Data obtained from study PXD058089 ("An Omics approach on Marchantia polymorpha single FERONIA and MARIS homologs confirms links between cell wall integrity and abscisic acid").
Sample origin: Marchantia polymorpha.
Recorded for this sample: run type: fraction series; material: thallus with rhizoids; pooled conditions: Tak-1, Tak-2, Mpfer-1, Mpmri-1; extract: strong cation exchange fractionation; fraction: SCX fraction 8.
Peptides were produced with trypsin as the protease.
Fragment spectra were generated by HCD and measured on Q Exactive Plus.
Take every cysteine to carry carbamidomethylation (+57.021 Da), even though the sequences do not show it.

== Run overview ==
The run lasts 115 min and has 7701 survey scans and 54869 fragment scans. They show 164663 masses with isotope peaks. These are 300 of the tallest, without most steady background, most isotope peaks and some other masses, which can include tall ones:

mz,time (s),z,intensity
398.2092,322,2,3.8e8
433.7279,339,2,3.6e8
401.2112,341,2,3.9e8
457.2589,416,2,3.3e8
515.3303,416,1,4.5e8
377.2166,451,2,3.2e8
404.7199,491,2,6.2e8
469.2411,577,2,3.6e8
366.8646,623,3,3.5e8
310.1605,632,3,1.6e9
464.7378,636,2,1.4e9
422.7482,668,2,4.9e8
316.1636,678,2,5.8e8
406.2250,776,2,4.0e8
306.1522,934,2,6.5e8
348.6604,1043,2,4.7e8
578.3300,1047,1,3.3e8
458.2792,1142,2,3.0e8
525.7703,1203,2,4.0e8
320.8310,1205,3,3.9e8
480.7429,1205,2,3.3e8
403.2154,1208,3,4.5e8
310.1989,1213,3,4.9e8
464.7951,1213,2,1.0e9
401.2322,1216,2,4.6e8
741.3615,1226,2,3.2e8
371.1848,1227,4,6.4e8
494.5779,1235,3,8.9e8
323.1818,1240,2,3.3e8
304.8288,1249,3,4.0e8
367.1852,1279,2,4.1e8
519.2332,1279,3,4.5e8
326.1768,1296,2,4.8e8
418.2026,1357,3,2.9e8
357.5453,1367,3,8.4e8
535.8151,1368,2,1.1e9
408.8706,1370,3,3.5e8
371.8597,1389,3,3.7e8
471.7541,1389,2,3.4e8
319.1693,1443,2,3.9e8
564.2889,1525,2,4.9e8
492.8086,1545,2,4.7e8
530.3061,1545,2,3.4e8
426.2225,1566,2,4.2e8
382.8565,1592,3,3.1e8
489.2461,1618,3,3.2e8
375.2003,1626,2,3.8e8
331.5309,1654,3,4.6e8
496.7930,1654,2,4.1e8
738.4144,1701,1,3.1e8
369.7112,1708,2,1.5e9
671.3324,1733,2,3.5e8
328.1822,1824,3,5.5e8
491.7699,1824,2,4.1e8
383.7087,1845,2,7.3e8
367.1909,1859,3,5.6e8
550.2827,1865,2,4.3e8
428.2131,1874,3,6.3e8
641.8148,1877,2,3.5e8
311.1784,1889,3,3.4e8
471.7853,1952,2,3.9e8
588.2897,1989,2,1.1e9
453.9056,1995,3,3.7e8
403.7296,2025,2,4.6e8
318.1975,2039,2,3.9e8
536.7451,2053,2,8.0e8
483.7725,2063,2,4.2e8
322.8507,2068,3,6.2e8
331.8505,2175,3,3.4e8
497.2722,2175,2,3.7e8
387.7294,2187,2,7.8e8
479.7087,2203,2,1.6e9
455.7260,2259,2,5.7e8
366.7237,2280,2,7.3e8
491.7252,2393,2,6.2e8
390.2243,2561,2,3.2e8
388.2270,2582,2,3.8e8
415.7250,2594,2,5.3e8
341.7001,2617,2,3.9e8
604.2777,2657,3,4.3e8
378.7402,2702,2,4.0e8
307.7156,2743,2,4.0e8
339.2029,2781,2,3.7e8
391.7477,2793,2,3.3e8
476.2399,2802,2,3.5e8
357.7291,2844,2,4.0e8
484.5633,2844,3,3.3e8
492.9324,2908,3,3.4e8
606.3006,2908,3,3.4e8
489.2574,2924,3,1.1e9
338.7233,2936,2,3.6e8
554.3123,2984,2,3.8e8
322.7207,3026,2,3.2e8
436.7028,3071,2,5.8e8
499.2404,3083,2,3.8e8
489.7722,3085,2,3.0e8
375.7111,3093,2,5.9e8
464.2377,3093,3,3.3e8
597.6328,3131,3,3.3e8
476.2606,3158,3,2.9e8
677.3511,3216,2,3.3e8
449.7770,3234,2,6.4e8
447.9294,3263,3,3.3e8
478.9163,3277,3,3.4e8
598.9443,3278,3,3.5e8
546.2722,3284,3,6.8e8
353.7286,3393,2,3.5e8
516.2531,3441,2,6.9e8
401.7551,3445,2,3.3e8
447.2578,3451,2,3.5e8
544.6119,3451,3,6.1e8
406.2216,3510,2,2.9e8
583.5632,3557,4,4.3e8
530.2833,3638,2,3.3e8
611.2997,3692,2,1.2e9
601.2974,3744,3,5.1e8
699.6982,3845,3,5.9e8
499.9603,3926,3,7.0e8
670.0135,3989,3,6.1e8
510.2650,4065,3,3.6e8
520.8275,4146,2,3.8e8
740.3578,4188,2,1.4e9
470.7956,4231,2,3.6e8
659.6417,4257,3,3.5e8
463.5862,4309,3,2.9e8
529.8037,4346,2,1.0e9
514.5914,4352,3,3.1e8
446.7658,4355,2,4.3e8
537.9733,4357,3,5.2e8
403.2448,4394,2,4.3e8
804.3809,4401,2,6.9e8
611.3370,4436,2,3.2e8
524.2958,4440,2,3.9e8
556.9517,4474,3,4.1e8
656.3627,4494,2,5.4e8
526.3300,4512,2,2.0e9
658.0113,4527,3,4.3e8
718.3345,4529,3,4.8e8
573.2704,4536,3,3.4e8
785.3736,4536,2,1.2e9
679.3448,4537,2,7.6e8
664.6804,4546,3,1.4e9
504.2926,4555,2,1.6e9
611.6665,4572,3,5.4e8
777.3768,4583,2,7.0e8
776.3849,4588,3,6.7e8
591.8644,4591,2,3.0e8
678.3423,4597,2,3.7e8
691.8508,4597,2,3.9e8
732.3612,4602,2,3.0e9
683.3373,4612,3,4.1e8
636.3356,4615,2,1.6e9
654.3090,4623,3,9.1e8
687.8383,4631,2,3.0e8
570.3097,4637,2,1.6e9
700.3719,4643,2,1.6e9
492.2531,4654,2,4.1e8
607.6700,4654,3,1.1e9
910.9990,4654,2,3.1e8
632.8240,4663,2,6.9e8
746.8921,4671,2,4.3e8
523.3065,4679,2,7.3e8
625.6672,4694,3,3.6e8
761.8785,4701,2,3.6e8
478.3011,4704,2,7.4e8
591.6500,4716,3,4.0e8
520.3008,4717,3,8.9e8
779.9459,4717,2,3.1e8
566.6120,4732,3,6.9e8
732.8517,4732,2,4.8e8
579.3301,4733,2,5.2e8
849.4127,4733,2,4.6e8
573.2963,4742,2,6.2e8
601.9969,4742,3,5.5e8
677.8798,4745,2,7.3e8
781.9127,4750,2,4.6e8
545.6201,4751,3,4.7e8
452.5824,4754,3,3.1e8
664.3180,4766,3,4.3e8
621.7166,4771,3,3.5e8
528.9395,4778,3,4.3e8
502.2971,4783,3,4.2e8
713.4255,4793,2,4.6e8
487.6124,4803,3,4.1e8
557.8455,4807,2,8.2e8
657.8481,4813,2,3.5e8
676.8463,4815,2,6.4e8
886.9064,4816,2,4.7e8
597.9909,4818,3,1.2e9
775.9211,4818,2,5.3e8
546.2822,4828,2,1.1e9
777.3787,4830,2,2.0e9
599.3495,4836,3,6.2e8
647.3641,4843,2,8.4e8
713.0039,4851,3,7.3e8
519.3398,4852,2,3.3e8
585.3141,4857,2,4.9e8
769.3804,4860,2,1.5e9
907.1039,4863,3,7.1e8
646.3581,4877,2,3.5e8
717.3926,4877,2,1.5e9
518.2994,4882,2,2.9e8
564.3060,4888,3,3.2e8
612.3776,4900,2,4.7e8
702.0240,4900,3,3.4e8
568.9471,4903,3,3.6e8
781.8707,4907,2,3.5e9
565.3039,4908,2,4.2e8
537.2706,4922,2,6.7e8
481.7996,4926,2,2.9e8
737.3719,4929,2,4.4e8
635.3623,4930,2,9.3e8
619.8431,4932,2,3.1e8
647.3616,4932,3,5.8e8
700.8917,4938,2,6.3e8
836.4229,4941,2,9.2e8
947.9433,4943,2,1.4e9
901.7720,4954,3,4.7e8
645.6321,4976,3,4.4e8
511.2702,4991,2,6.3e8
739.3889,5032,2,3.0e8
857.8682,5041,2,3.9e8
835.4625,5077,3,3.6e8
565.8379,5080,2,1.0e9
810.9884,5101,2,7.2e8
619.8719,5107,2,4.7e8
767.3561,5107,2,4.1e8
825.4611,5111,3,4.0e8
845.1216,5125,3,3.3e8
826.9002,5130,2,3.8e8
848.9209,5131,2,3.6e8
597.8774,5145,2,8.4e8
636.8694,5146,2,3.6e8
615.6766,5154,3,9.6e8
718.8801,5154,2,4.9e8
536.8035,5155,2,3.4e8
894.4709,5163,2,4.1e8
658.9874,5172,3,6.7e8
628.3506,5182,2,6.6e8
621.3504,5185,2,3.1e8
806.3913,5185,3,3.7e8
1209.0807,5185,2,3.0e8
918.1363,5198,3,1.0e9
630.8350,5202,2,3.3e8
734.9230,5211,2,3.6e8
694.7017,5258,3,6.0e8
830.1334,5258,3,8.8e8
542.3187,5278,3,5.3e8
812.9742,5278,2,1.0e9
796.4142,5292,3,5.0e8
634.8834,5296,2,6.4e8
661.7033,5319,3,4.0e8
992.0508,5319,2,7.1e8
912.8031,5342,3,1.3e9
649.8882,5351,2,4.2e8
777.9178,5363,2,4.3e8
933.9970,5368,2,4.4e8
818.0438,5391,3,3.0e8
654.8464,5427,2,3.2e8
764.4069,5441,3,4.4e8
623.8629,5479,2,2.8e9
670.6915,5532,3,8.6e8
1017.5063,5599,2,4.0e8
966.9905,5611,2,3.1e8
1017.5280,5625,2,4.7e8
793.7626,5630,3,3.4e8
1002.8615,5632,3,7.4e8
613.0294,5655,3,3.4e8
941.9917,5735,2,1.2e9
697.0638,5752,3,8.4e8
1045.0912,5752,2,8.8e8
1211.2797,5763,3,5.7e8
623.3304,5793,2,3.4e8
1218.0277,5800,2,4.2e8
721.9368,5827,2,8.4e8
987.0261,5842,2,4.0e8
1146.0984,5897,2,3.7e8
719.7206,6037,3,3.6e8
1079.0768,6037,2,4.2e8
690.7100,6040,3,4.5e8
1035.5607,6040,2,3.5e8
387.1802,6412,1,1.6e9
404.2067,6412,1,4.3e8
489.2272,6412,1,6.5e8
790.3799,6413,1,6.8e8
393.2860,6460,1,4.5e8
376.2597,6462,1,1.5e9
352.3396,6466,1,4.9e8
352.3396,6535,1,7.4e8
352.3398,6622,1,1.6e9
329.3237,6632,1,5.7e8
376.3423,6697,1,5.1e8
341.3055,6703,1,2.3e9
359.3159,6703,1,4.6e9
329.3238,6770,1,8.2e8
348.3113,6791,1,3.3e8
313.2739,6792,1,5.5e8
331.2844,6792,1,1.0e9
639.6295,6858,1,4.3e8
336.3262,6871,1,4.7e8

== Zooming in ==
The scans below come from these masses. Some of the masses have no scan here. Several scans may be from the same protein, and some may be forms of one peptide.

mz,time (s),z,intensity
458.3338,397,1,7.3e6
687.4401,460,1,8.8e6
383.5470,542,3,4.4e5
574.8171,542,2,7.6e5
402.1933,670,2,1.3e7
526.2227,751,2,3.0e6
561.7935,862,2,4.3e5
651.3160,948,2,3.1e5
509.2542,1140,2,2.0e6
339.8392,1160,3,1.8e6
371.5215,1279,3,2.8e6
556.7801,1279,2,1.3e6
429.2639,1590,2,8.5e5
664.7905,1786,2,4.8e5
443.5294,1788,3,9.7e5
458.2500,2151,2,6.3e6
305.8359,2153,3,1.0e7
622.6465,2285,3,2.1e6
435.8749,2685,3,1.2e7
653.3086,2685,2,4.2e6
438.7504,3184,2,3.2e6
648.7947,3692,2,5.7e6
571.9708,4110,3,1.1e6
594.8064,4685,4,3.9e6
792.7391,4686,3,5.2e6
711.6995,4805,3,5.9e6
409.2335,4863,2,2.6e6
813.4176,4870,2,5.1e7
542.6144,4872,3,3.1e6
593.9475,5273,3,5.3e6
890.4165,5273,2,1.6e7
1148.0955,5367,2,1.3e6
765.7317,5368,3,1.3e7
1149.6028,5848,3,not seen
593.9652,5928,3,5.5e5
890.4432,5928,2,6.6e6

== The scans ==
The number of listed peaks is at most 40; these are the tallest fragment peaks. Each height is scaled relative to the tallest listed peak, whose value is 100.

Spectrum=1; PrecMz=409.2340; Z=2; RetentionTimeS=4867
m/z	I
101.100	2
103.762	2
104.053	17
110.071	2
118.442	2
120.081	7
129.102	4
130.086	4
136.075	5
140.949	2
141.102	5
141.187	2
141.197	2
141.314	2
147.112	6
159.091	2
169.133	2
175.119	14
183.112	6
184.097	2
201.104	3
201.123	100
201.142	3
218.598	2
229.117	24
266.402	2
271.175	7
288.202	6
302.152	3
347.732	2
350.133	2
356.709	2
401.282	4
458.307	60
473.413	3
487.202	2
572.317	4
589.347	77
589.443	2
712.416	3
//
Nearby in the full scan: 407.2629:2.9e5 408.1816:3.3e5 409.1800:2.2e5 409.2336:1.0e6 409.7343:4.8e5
Rank 1: DLMGLLR - 85%; or DLMGILR - 10%
Peak labels, assuming the first: a2 = 201.123, y5 = 589.347, y4 = 458.307, b2 = 229.117, immonium M = 104.053, y1 = 175.119, y2-NH3 = 271.175, y2 = 288.202, y3 = 401.282, y5-NH3 = 572.317, int LMG = 302.152

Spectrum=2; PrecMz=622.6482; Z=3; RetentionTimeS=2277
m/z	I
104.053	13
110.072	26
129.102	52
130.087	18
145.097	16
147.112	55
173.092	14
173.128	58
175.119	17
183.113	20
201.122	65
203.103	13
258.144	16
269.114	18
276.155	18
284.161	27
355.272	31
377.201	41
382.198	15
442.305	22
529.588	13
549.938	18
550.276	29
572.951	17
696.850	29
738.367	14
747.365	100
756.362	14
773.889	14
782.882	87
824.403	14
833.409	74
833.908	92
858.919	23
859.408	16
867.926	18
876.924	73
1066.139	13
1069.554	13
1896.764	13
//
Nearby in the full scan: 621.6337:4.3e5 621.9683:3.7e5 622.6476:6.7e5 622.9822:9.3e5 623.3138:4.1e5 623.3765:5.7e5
Rank 1: LSTATTRPTEGGSMVTEK - 90%
Peak labels: y14++ = 747.365, y16++ 13C = 833.908, y15++ = 782.882, y16++ = 833.409, y17++ = 876.924, b2 = 201.122, a2 = 173.128, y1 = 147.112, y1-H2O = 129.102, y3 = 377.201, y13++ = 696.850, b3-H2O = 284.161, b2-H2O = 183.113, y2 = 276.155, y17-H2O++ = 867.926, y1-NH3 = 130.087, int TA-CO = 145.097, y2-H2O = 258.144, int TA = 173.092, y14-H2O++ = 738.367, y15-H2O++ = 773.889, y16-H2O++ = 824.403, int TT = 203.103, immonium M = 104.053

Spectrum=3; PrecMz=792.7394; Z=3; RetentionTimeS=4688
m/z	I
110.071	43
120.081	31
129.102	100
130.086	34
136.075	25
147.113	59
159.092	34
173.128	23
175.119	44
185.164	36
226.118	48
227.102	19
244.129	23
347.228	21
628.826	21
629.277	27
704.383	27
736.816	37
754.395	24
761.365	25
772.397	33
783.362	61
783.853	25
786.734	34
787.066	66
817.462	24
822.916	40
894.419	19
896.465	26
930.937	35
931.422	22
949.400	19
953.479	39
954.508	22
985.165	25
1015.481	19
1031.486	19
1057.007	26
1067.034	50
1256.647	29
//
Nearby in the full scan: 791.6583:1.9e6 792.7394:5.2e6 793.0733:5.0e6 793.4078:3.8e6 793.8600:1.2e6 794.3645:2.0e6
Rank 1: DKGGINFTSTVSNTHLDLETVK - 99%
Peak labels: y1-H2O = 129.102, precursor-NH3+++ = 787.066, y1 = 147.113, y20++ = 1067.034, b2-H2O = 226.118, immonium H = 110.071, y15++ = 822.916, y17++ = 953.479, y1-NH3 = 130.086, precursor-H2O+++ = 786.734, y14++ = 772.397, immonium F = 120.081, y11 = 1256.647, y6 = 704.383, y16++ = 896.465, b20-H2O++ = 1057.007, y21+++ = 754.395, y7 = 817.462, b2 = 244.129, y8 = 954.508, y11++ = 628.826, y3 = 347.228, b19++ = 1015.481, b2-NH3 = 227.102, b17++ = 894.419

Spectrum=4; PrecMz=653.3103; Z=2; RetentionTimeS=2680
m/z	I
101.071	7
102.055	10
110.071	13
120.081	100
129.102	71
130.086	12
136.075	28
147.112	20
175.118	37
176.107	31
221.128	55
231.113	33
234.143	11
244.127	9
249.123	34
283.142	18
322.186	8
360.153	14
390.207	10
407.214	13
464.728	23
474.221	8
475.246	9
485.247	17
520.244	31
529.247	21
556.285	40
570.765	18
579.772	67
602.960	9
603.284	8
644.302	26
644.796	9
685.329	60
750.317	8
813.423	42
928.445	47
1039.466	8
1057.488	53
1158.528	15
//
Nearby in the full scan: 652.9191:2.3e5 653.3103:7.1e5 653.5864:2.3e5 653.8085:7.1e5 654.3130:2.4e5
Rank 1: FTEDKEAYFR - 99%
Peak labels: immonium F = 120.081, y9++ = 579.772, y5 = 685.329, a2 = 221.128, y8 = 1057.488, y7 = 928.445, y6 = 813.423, y4 = 556.285, y1 = 175.118, b2 = 249.123, b2-H2O = 231.113, y8-H2O++ = 520.244, immonium Y = 136.075, precursor-H2O++ = 644.302, y7++ = 464.728, y8++ = 529.247, y9-H2O++ = 570.765, y3 = 485.247, y9 = 1158.528, b3-H2O = 360.153, y6++ = 407.214, immonium E = 102.055, int DK = 244.127, precursor-NH3++ = 644.796, y8-H2O = 1039.466, b6 = 750.317, int TEDK = 474.221, y2 = 322.186

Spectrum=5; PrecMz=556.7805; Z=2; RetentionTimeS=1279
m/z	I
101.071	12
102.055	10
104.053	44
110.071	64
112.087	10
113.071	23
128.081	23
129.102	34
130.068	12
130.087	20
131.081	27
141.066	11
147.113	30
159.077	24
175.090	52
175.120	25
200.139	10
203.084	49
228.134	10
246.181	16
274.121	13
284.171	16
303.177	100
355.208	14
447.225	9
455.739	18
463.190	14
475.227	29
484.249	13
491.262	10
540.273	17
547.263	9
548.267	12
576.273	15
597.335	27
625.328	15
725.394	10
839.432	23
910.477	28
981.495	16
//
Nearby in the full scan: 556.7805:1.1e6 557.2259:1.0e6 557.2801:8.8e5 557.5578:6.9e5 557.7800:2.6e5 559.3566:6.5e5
Rank 1: MAANQLEAHK - 99%
Peak labels: immonium H = 110.071, a2 = 175.090, b2 = 203.084, immonium M = 104.053, y1-H2O = 129.102, y1 = 147.113, y8 = 910.477, y5 = 597.335, y7 = 839.432, y1-NH3 = 130.087, y8++ = 455.739, y2 = 284.171, y3 = 355.208, y4 = 484.249, b3 = 274.121, immonium Q = 101.071, precursor-NH3++ = 548.267, immonium E = 102.055, y6 = 725.394, y9++ = 491.262, y8-NH3++ = 447.225

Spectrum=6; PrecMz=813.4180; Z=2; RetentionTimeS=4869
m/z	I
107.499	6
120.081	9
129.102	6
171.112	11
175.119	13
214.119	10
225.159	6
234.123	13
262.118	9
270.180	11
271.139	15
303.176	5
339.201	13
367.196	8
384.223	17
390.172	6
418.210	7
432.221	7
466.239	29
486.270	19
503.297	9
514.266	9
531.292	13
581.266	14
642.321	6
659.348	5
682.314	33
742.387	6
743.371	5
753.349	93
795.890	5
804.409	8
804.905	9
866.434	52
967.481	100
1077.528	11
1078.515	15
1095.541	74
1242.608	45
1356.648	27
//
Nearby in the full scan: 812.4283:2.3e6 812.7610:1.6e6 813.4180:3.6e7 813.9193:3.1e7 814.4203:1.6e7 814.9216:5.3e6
Rank 1: LGVNFQTIATDYQR - 99%
Peak labels: y8 = 967.481, y6 = 753.349, y9 = 1095.541, y7 = 866.434, y10 = 1242.608, y5 = 682.314, y3 = 466.239, y11 = 1356.648, b4 = 384.223, y9-NH3 = 1078.515, int GVN = 271.139, y4 = 581.266, b5 = 531.292, int NF-CO = 234.123, y1 = 175.119, b3 = 270.180, y9-H2O = 1077.528, b2 = 171.112, int VN = 214.119, int NF = 262.118, precursor-NH3++ = 804.905, immonium F = 120.081, a5 = 503.297, b5-NH3 = 514.266, precursor-H2O++ = 804.409, b4-NH3 = 367.196, int GVNF = 418.210, b6-NH3 = 642.321, b7-H2O = 742.387, b6 = 659.348, b7-NH3 = 743.371, y2 = 303.176

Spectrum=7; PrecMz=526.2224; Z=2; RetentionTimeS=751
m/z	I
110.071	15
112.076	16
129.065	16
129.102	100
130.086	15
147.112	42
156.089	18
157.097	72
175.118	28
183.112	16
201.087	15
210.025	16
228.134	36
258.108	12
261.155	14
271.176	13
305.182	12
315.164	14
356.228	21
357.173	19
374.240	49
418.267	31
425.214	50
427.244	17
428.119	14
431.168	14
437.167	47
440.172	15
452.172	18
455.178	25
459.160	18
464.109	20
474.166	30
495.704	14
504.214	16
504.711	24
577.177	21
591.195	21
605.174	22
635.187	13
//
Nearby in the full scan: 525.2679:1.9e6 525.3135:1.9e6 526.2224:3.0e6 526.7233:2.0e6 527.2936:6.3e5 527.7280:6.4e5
Rank 1: no reliable match

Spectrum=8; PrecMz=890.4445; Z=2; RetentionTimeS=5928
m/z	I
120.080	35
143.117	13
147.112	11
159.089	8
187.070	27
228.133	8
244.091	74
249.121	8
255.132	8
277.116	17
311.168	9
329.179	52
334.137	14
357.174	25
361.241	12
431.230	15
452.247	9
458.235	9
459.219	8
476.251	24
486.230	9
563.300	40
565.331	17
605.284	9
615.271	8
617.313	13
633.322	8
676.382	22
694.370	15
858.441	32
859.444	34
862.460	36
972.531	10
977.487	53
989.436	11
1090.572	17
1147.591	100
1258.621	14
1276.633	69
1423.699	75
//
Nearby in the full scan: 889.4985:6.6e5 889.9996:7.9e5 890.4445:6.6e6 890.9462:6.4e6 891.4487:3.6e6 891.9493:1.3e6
Rank 1: GEGLFEGLDWLSDTLK - 99%
Peak labels: y10 = 1147.591, y12 = 1423.699, b3 = 244.091, y11 = 1276.633, y8 = 977.487, a4 = 329.179, y5 = 563.300, y7 = 862.460, immonium F = 120.080, b2 = 187.070, b4 = 357.174, y6 = 676.382, int FE = 277.116, y9 = 1090.572, y11-H2O = 1258.621, int FEG = 334.137, y3 = 361.241, y1 = 147.112, b5-H2O = 486.230, int FE-CO = 249.121, immonium W = 159.089, b6-H2O = 615.271

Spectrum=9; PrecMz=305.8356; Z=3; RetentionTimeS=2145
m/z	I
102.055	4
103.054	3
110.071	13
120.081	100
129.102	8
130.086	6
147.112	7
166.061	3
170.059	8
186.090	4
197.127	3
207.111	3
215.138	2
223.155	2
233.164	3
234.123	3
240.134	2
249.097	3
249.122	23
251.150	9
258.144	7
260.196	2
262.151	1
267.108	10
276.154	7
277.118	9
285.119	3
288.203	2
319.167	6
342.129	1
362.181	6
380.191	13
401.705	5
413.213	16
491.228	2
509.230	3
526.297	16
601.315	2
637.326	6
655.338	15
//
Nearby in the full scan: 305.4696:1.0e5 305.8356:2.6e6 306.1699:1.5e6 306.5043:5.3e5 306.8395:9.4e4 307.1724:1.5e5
Rank 1: IFEIHEK - 99%
Peak labels: immonium F = 120.081, int FE-CO = 249.122, y4 = 526.297, y3 = 413.213, y5 = 655.338, immonium H = 110.071, int EIH = 380.191, int HE = 267.108, int FE = 277.118, int IH = 251.150, y1-H2O = 129.102, y2 = 276.154, y2-H2O = 258.144, y1 = 147.112, y5-H2O++ = 319.167, y1-NH3 = 130.086, y5-H2O = 637.326, int EIH-H2O = 362.181, y6++ = 401.705, immonium E = 102.055, int EIHE = 509.230, a2 = 233.164, y3++ = 207.111, int HE-H2O = 249.097, int IH-CO = 223.155

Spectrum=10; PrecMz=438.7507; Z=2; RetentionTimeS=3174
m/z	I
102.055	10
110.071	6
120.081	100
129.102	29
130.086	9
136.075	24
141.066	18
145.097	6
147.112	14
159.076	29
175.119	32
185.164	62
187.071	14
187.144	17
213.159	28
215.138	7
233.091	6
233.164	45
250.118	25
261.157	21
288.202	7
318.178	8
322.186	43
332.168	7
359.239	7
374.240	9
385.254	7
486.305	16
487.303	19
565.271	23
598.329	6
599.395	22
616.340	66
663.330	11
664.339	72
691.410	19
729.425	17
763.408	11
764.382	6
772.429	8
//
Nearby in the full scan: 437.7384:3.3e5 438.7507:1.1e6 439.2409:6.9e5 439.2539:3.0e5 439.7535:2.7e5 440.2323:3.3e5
Rank 1: FLEQALR - 90%
Peak labels: immonium F = 120.081, y5 = 616.340, a2 = 233.164, y1 = 175.119, b2 = 261.157, y6 = 729.425, immonium E = 102.055, y2 = 288.202, y3 = 359.239, y5-H2O = 598.329

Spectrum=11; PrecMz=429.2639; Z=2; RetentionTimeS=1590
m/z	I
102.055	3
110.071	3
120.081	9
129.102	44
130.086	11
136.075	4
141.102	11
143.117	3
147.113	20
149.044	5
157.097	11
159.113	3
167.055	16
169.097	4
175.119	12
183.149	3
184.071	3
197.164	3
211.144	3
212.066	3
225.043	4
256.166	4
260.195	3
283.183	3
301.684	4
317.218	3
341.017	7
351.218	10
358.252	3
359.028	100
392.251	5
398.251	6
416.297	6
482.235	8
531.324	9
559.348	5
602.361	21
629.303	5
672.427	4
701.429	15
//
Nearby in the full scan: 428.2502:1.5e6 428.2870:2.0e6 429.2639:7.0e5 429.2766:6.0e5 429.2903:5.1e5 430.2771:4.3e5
Rank 1: GVVADLKR - 99%
Peak labels: a2 = 129.102, y5 = 602.361, y6 = 701.429, y1 = 175.119, b2 = 157.097, y6++ = 351.218, y4 = 531.324, y3 = 416.297, b3 = 256.166, y5++ = 301.684

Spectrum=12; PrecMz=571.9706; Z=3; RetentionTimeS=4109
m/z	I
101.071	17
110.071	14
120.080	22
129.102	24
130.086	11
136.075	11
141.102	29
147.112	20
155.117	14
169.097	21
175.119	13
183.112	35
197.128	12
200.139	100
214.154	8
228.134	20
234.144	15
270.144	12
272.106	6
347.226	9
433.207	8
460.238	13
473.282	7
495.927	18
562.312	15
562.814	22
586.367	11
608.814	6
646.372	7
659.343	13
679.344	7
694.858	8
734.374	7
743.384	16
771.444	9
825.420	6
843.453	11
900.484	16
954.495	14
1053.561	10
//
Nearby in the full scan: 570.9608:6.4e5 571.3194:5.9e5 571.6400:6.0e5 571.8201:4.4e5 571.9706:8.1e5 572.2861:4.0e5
Rank 1: NLPATYVGNHALDISK via the M+1 peak - 99%
Peak labels: a2 = 200.139, int PA-CO = 141.102, y1-H2O = 129.102, int PA = 169.097, b2 = 228.134, y1 = 147.112, y14+++ = 495.927, y14++ = 743.384, y2 = 234.144, y9 = 954.495, immonium H = 110.071, y12++ = 659.343, int PAT = 270.144, y1-NH3 = 130.086, immonium Y = 136.075, y10 = 1053.561, y3 = 347.226, y13++ = 694.858, int PATY = 433.207, y6 = 646.372, y14-H2O++ = 734.374, y11++ = 608.814

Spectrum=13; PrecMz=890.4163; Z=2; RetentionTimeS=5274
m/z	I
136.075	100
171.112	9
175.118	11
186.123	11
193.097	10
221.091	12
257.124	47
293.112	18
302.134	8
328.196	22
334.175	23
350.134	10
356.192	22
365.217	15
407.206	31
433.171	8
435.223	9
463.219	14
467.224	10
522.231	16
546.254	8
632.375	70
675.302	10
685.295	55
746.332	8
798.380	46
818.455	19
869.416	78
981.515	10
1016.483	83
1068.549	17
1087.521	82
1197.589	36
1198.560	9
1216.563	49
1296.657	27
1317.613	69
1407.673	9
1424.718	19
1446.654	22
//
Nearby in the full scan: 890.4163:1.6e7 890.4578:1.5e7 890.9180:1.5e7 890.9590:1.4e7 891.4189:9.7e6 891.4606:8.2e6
Rank 1: LGYETEAFAIYDTMR - 99%
Peak labels: immonium Y = 136.075, y8 = 1016.483, y9 = 1087.521, y7 = 869.416, y11 = 1317.613, y5 = 685.295, y10 = 1216.563, y6 = 798.380, y3 = 407.206, b3 = 334.175, y12 = 1446.654, int YE = 293.112, y4 = 522.231, b4 = 463.219, int GY = 221.091, y1 = 175.118, b6-H2O = 675.302, int GY-CO = 193.097, int GYE = 350.134, a4 = 435.223, y10-H2O = 1198.560, b2 = 171.112, b7-H2O = 746.332, b5-H2O = 546.254, int TEA = 302.134
Likely co-fragmented peptide: AANVQVESYWPGLFAK, 2+, precursor 890.46. Ions: b3 = 257.124, b4 = 356.192, y3 = 365.217, y6 = 632.375, y7 = 818.455, y8 = 981.515, y9 = 1068.549, y10 = 1197.589, y11 = 1296.657, y12 = 1424.718

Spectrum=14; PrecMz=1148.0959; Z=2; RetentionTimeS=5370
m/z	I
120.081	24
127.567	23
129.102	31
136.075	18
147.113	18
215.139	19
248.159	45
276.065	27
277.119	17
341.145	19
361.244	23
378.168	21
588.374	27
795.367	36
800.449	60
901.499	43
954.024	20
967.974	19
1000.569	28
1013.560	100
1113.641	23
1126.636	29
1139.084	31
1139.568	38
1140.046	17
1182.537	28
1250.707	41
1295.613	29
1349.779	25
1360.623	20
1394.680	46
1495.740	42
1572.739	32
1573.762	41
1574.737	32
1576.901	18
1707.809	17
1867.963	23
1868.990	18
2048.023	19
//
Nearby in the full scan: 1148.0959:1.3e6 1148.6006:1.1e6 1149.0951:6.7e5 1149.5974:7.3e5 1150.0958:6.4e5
Rank 1: DCISGWGGIVHIVTPDQVITK - 99%
Peak labels: y7 = 800.449, b13 = 1394.680, y2 = 248.159, y8 = 901.499, b14 = 1495.740, y11 = 1250.707, precursor-NH3++ = 1139.568, precursor-H2O++ = 1139.084, y1-H2O = 129.102, b12 = 1295.613, b11 = 1182.537, y9 = 1000.569, y5 = 588.374, b2 = 276.065, y12 = 1349.779, y10 = 1113.641, y3 = 361.244, y18++ = 954.024, b19 = 2048.023, b18++ = 967.974, int PDQ = 341.145, int IT = 215.139, y15 = 1576.901, y1 = 147.113, b16 = 1707.809

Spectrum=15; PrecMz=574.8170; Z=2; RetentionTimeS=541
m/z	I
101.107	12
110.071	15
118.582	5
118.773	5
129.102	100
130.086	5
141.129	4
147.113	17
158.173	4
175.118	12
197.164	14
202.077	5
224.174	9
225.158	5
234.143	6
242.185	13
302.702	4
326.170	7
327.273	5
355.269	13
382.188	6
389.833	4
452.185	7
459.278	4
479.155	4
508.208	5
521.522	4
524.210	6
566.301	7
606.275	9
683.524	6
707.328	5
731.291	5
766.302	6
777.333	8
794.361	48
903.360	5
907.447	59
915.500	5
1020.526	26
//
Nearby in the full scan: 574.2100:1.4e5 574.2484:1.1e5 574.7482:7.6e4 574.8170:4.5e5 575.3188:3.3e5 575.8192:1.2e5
Rank 1: KLISEMNVSK - 85%
Peak labels: y1-H2O = 129.102, y8 = 907.447, y7 = 794.361, y9 = 1020.526, y1 = 147.113, b3 = 355.269, b2 = 242.185, a1 = 101.107, b2-H2O = 224.174, y7-NH3 = 777.333, precursor-NH3++ = 566.301, y2 = 234.143, b2-NH3 = 225.158, y1-NH3 = 130.086, y6 = 707.328, a3 = 327.273, b8 = 915.500

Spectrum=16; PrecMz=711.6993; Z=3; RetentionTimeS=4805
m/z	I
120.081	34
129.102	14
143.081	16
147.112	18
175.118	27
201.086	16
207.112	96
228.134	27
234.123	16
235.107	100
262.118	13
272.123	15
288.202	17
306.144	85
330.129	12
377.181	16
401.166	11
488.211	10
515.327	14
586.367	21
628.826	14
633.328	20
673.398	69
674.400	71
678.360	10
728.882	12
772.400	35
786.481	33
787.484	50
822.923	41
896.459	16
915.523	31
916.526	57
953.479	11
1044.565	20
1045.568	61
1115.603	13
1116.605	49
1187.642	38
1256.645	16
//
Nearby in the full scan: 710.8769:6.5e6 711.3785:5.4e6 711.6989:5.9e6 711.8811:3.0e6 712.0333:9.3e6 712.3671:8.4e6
Against scan 3, this peptide measures about 243.12 Da lighter. Recurring here: that scan's y1, y11, y11++, y14++, y15++, y16++ and y17++.
Rank 1: GGINFTSTVSNTHLDLETVK - 90%
Peak labels: y15++ = 822.923, y14++ = 772.400, immonium F = 120.081, b3 = 228.134, y1 = 147.112, y16++ = 896.459, y11 = 1256.645, y11++ = 628.826, y1-H2O = 129.102, y13++ = 728.882, y17++ = 953.479, y12++ = 678.360
Likely co-fragmented peptide: SFAAEEISAQVLR, 2+, precursor 710.88. Ions: y1 = 175.118, b2 = 235.107, y2 = 288.202, b3 = 306.144, b4 = 377.181, y4 = 515.327, y5 = 586.367, y6 = 673.398, y7 = 786.481, y8 = 915.523, y9 = 1044.565, y10 = 1115.603

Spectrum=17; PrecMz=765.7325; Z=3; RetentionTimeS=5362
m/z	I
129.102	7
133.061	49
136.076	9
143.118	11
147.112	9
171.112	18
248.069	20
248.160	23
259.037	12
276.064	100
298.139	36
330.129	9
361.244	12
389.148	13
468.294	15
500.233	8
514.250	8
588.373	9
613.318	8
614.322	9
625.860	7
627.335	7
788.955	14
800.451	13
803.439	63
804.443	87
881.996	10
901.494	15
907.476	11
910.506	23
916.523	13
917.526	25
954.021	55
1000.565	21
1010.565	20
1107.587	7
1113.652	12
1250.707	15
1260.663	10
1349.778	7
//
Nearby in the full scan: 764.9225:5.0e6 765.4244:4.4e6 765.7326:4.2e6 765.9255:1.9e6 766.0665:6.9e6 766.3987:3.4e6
Same neutral mass as scan 14, in a different charge state and at about the same time. The peaks in common include scan 14's y5, y7, y8, y9, y10, y11, y12 and y18++.
Rank 1: DCISGWGGIVHIVTPDQVITK - 99%
Peak labels: b2 = 276.064, y18++ = 954.021, y17++ = 910.506, y2 = 248.160, y9 = 1000.565, y19++ = 1010.565, a2 = 248.069, y8 = 901.494, y11 = 1250.707, y15++ = 788.955, y7 = 800.451, b3 = 389.148, y10 = 1113.652, y3 = 361.244, y16++ = 881.996, y1 = 147.112, y5 = 588.373, y11++ = 625.860, y12 = 1349.778, y1-H2O = 129.102
Likely co-fragmented peptide: AVVDDILPPSFLSR, 2+, precursor 764.92. Ions: b2 = 171.112, b5 = 500.233, b6 = 613.318, y7 = 803.439, y8 = 916.523

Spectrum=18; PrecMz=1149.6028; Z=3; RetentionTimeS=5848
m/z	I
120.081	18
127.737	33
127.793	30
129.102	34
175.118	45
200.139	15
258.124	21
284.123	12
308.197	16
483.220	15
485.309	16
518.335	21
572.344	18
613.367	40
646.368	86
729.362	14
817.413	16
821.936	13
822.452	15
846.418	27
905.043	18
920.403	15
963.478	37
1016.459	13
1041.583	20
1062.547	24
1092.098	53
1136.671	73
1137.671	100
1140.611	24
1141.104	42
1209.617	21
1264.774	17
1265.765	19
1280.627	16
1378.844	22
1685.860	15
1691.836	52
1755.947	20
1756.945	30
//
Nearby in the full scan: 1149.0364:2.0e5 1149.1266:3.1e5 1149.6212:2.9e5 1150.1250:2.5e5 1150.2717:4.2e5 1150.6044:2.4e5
Rank 1: AKPFPDPYLTGLTALGLPADQAFVFEDSPAGIK - 90%
Peak labels: y16 = 1691.836, y9 = 963.478, y1-H2O = 129.102, b17 13C = 1756.945, y16++ = 846.418, y10 = 1062.547, y11 = 1209.617, b17 = 1755.947, y6 = 572.344, immonium F = 120.081, y5 = 485.309, y12 = 1280.627, int PADQA = 483.220, b2 = 200.139, b16++ = 821.936, int PAD = 284.123

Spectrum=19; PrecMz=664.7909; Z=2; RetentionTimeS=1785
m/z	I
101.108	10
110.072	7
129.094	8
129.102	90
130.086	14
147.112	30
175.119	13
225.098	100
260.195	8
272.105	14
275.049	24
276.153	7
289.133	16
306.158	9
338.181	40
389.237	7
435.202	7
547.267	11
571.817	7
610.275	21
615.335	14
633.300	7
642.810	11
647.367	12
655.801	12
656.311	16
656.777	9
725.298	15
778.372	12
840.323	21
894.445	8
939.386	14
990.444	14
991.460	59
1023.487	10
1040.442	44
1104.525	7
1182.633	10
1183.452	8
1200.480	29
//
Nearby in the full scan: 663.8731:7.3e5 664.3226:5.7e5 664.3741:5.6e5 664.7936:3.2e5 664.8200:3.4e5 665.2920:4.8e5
Rank 1: KCTVDDFCQR - 99%
Peak labels: y8 = 1040.442, y9 = 1200.480, y4 = 610.275, y6 = 840.323, b2 = 289.133, y5 = 725.298, y7 = 939.386, b2-NH3 = 272.105, y1 = 175.119, a1 = 101.108, y9-NH3 = 1183.452

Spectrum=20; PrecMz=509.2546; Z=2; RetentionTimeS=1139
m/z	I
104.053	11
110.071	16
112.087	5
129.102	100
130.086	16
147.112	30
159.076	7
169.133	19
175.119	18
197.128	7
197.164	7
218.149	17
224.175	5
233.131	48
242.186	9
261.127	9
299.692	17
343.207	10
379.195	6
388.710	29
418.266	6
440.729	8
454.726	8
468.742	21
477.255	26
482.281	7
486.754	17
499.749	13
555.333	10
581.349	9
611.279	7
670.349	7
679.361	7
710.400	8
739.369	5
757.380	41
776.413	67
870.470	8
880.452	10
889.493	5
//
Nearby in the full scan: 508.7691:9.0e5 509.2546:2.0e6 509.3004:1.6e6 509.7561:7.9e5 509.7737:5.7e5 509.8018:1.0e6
Rank 1: M[Oxidation]LSDHSLAK - 99%
Peak labels: y1-H2O = 129.102, a2 = 233.131, y7 = 757.380, y1 = 147.112, precursor-CH4SO++ = 477.255, y2 = 218.149, y1-NH3 = 130.086, immonium H = 110.071, immonium M = 104.053, b2 = 261.127, y8 = 870.470, y6 = 670.349, b2-CH4SO = 197.128, y4 = 418.266, y7++ = 379.195, y7-H2O = 739.369

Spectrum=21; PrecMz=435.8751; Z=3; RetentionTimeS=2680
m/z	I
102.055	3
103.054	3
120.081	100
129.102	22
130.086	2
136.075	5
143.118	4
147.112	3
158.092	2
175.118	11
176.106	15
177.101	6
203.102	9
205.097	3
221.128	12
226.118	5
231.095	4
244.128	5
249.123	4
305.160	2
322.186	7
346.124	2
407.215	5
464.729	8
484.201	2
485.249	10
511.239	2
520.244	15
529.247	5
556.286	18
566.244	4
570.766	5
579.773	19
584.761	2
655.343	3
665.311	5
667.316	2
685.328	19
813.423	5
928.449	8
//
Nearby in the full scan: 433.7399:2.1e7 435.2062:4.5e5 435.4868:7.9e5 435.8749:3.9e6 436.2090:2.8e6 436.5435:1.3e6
Same neutral mass as scan 4, at another charge and at about the same time. Recurring here: that scan's y4, y5, y6, y6++, y7, y7++, y8++ and y9++.
Rank 1: FTEDKEAYFR - 99%
Peak labels: immonium F = 120.081, y9++ = 579.773, y5 = 685.328, y4 = 556.286, y8-H2O++ = 520.244, a2 = 221.128, y1 = 175.118, y3 = 485.249, int TE-CO = 203.102, y7 = 928.449, y7++ = 464.729, y2 = 322.186, immonium Y = 136.075, y6++ = 407.215, y6 = 813.423, y9-H2O++ = 570.766, y8++ = 529.247, int DK = 244.128, int TE = 231.095, b2 = 249.123, immonium E = 102.055, y5-H2O = 667.316, y2-NH3 = 305.160, b8-NH3++ = 484.201, y1-NH3 = 158.092, int TED = 346.124

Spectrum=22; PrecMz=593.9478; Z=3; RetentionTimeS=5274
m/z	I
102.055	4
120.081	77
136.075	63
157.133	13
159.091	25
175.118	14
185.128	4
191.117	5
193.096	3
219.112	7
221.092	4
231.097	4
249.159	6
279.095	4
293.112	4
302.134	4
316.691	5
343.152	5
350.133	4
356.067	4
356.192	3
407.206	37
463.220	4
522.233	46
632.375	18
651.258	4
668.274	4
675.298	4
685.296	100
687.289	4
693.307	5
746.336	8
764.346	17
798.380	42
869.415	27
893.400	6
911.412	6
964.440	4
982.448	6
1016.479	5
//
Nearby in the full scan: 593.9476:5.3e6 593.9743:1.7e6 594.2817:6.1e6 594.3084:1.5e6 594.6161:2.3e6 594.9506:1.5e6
The same neutral mass as scan 13, at another charge and at about the same time. Shared peaks include that scan's b4, y1, y3, y4, y5, y6, y7 and y8.
Rank 1: LGYETEAFAIYDTMR - 99%
Peak labels: y5 = 685.296, immonium F = 120.081, immonium Y = 136.075, y4 = 522.233, y6 = 798.380, y3 = 407.206, y7 = 869.415, b7 = 764.346, y1 = 175.118, int AI-CO = 157.133, b7-H2O = 746.336, int AF = 219.112, b8 = 911.412, b8-H2O = 893.400, b9 = 982.448, y8 = 1016.479, b6 = 693.307, y5++ = 343.152, int AF-CO = 191.117, int AI = 185.128, y5-NH3 = 668.274, int GY = 221.092, b9-H2O = 964.440, int TEA = 302.134, int YD = 279.095, b6-H2O = 675.298, int GYE = 350.133, immonium E = 102.055, b4 = 463.220, int ET = 231.097, int YE = 293.112, int GY-CO = 193.096

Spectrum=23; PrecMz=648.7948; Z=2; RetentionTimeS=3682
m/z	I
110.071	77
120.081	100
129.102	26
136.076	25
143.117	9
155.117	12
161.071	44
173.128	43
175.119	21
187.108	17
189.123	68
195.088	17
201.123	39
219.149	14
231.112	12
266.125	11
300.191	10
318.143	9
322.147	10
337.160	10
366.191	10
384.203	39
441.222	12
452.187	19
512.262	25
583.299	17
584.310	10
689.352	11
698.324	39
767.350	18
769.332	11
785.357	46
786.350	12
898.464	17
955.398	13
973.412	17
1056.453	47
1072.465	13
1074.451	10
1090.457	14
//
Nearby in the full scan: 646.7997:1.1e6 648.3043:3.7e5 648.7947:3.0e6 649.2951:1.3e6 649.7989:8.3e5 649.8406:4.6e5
Rank 1: none found

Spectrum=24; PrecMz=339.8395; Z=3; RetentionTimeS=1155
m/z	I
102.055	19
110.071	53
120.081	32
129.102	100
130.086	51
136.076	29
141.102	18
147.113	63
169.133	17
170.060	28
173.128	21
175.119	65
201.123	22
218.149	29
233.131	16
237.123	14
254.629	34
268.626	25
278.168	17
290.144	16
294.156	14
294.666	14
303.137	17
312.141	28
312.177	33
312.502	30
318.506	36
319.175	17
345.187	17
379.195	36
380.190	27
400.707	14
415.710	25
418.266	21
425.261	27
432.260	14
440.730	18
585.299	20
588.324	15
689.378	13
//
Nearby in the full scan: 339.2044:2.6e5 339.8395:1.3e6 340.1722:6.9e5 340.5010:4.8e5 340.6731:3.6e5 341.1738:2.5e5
The same neutral mass as scan 20, at another charge and at about the same time. The peaks in common include that scan's y1, y2, y4 and y7++.
Rank 1: M[Oxidation]LSDHSLAK - 99%
Peak labels: y1-H2O = 129.102, y1 = 147.113, immonium H = 110.071, y1-NH3 = 130.086, y7++ = 379.195, precursor-CH4SO+++ = 318.506, y2 = 218.149, y2-NH3 = 201.123, y4 = 418.266, y5++ = 278.168, a2 = 233.131

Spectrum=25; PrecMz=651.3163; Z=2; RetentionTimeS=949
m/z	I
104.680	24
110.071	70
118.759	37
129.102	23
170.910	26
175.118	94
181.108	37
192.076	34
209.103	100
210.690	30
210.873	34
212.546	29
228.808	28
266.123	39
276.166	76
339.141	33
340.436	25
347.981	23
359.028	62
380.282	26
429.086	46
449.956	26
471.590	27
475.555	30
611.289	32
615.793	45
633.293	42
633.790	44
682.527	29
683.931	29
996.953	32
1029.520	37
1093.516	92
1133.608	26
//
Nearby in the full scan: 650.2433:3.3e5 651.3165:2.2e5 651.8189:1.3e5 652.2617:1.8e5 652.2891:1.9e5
Rank 1: unidentified

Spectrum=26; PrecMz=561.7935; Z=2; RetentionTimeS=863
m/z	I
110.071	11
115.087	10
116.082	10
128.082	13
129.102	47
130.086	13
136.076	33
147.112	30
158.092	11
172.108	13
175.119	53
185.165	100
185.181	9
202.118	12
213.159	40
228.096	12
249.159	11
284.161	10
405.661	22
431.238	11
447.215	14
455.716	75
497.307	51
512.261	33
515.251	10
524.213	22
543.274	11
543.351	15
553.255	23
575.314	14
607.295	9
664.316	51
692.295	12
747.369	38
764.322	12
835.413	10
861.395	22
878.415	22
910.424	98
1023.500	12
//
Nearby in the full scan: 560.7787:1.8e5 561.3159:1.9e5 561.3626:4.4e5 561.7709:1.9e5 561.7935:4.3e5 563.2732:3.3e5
Rank 1: VLYGDKGQDK - 99%
Peak labels: a2 = 185.165, y8 = 910.424, y8++ = 455.716, y1-H2O = 129.102, b2 = 213.159, y7 = 747.369, immonium Y = 136.076, y9++ = 512.261, y1 = 147.112, y5 = 575.314, y4 = 447.215, y1-NH3 = 130.086, y9 = 1023.500

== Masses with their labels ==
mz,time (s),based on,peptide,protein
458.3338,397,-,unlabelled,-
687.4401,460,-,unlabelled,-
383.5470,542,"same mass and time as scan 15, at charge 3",KLISEMNVSK,Phosphoadenosine phosphosulphate reductase domain-containing protein (A0A176WG19)
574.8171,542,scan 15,KLISEMNVSK,Phosphoadenosine phosphosulphate reductase domain-containing protein (A0A176WG19)
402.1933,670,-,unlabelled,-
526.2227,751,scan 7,unlabelled,-
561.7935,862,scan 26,VLYGDKGQDK,ATP-dependent Clp protease proteolytic subunit (A0AAF6BVM4)
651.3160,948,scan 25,unlabelled,-
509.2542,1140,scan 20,M[Oxidation]LSDHSLAK,Uncharacterized protein (A0A176W265)
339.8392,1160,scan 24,M[Oxidation]LSDHSLAK,Uncharacterized protein (A0A176W265)
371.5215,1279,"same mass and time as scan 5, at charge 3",MAANQLEAHK,Haloacid dehalogenase-like hydrolase domain-containing protein Sgpp (A0A176WD13)
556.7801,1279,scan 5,MAANQLEAHK,Haloacid dehalogenase-like hydrolase domain-containing protein Sgpp (A0A176WD13)
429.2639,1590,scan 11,GVVADLKR,ATP-dependent Clp protease proteolytic subunit (A0AAF6BVM4)
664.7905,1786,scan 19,KCTVDDFCQR,OBG-type G domain-containing protein (A0A176VQN8)
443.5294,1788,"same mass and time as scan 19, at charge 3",KCTVDDFCQR,OBG-type G domain-containing protein (A0A176VQN8)
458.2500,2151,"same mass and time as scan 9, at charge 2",IFEIHEK,Proteasome subunit beta (A0A176VJG1)
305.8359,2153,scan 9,IFEIHEK,Proteasome subunit beta (A0A176VJG1)
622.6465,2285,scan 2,LSTATTRPTEGGSMVTEK,Uncharacterized protein (A0A176W265)
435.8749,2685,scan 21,FTEDKEAYFR,Haloacid dehalogenase-like hydrolase domain-containing protein Sgpp (A0A176WD13)
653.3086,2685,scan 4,FTEDKEAYFR,Haloacid dehalogenase-like hydrolase domain-containing protein Sgpp (A0A176WD13)
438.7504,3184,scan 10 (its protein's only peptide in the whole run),FLEQALR,COMM domain-containing protein (A0A176WD38) (rests on one peptide)
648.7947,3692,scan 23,unlabelled,-
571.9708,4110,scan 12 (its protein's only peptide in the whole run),NLPATYVGNHALDISK via the M+1 peak,Uncharacterized protein (A0A176VGE3) (rests on one peptide)
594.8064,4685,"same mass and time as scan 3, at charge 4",DKGGINFTSTVSNTHLDLETVK,OBG-type G domain-containing protein (A0A176VQN8)
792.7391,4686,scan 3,DKGGINFTSTVSNTHLDLETVK,OBG-type G domain-containing protein (A0A176VQN8)
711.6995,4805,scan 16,GGINFTSTVSNTHLDLETVK,OBG-type G domain-containing protein (A0A176VQN8)
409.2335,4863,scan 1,DLMGLLR,Phosphoadenosine phosphosulphate reductase domain-containing protein (A0A176WG19)
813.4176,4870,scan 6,LGVNFQTIATDYQR,Proteasome subunit beta (A0A176VJG1)
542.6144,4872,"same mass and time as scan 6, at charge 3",LGVNFQTIATDYQR,Proteasome subunit beta (A0A176VJG1)
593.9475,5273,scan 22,LGYETEAFAIYDTMR,ATP-dependent Clp protease proteolytic subunit (A0AAF6BVM4)
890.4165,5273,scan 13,LGYETEAFAIYDTMR,ATP-dependent Clp protease proteolytic subunit (A0AAF6BVM4)
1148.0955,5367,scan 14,DCISGWGGIVHIVTPDQVITK,Proteasome subunit beta (A0A176VJG1)
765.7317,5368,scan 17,DCISGWGGIVHIVTPDQVITK,Proteasome subunit beta (A0A176VJG1)
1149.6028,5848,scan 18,AKPFPDPYLTGLTALGLPADQAFVFEDSPAGIK,Haloacid dehalogenase-like hydrolase domain-containing protein Sgpp (A0A176WD13)
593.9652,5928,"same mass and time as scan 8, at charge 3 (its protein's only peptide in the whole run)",GEGLFEGLDWLSDTLK,Uncharacterized protein (A0A176WJH8) (rests on one peptide)
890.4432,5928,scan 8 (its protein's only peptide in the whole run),GEGLFEGLDWLSDTLK,Uncharacterized protein (A0A176WJH8) (rests on one peptide)

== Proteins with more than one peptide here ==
- Scans 1 and 15: 2 peptides of Phosphoadenosine phosphosulphate reductase domain-containing protein (AXG93_685s1120, A0A176WG19). These scans cover residues 472-478 and 708-717 of its 1276 residues.
- Scans 2, 20 and 24: 2 peptides of Uncharacterized protein (AXG93_793s1010, A0A176W265). These scans cover residues 58-75 and 155-163 of its 237 residues.
- Scans 3, 16 and 19: 3 peptides of OBG-type G domain-containing protein (AXG93_3271s1090, A0A176VQN8). These scans cover residues 186-207 and 316-325 of its 379 residues.
- Scans 4, 5, 18 and 21: 3 peptides of Haloacid dehalogenase-like hydrolase domain-containing protein Sgpp (AXG93_150s1080, A0A176WD13). These scans cover residues 183-192, 194-203 and 255-287 of its 339 residues.
- Scans 6, 9, 14 and 17: 3 peptides of Proteasome subunit beta (AXG93_3873s1110, A0A176VJG1). These scans cover residues 28-48 and 177-197 of its 204 residues.
- Scans 11, 13, 22 and 26: 3 peptides of ATP-dependent Clp protease proteolytic subunit (Mp_7g03170, A0AAF6BVM4). These scans cover residues 169-183 and 290-307 of its 311 residues.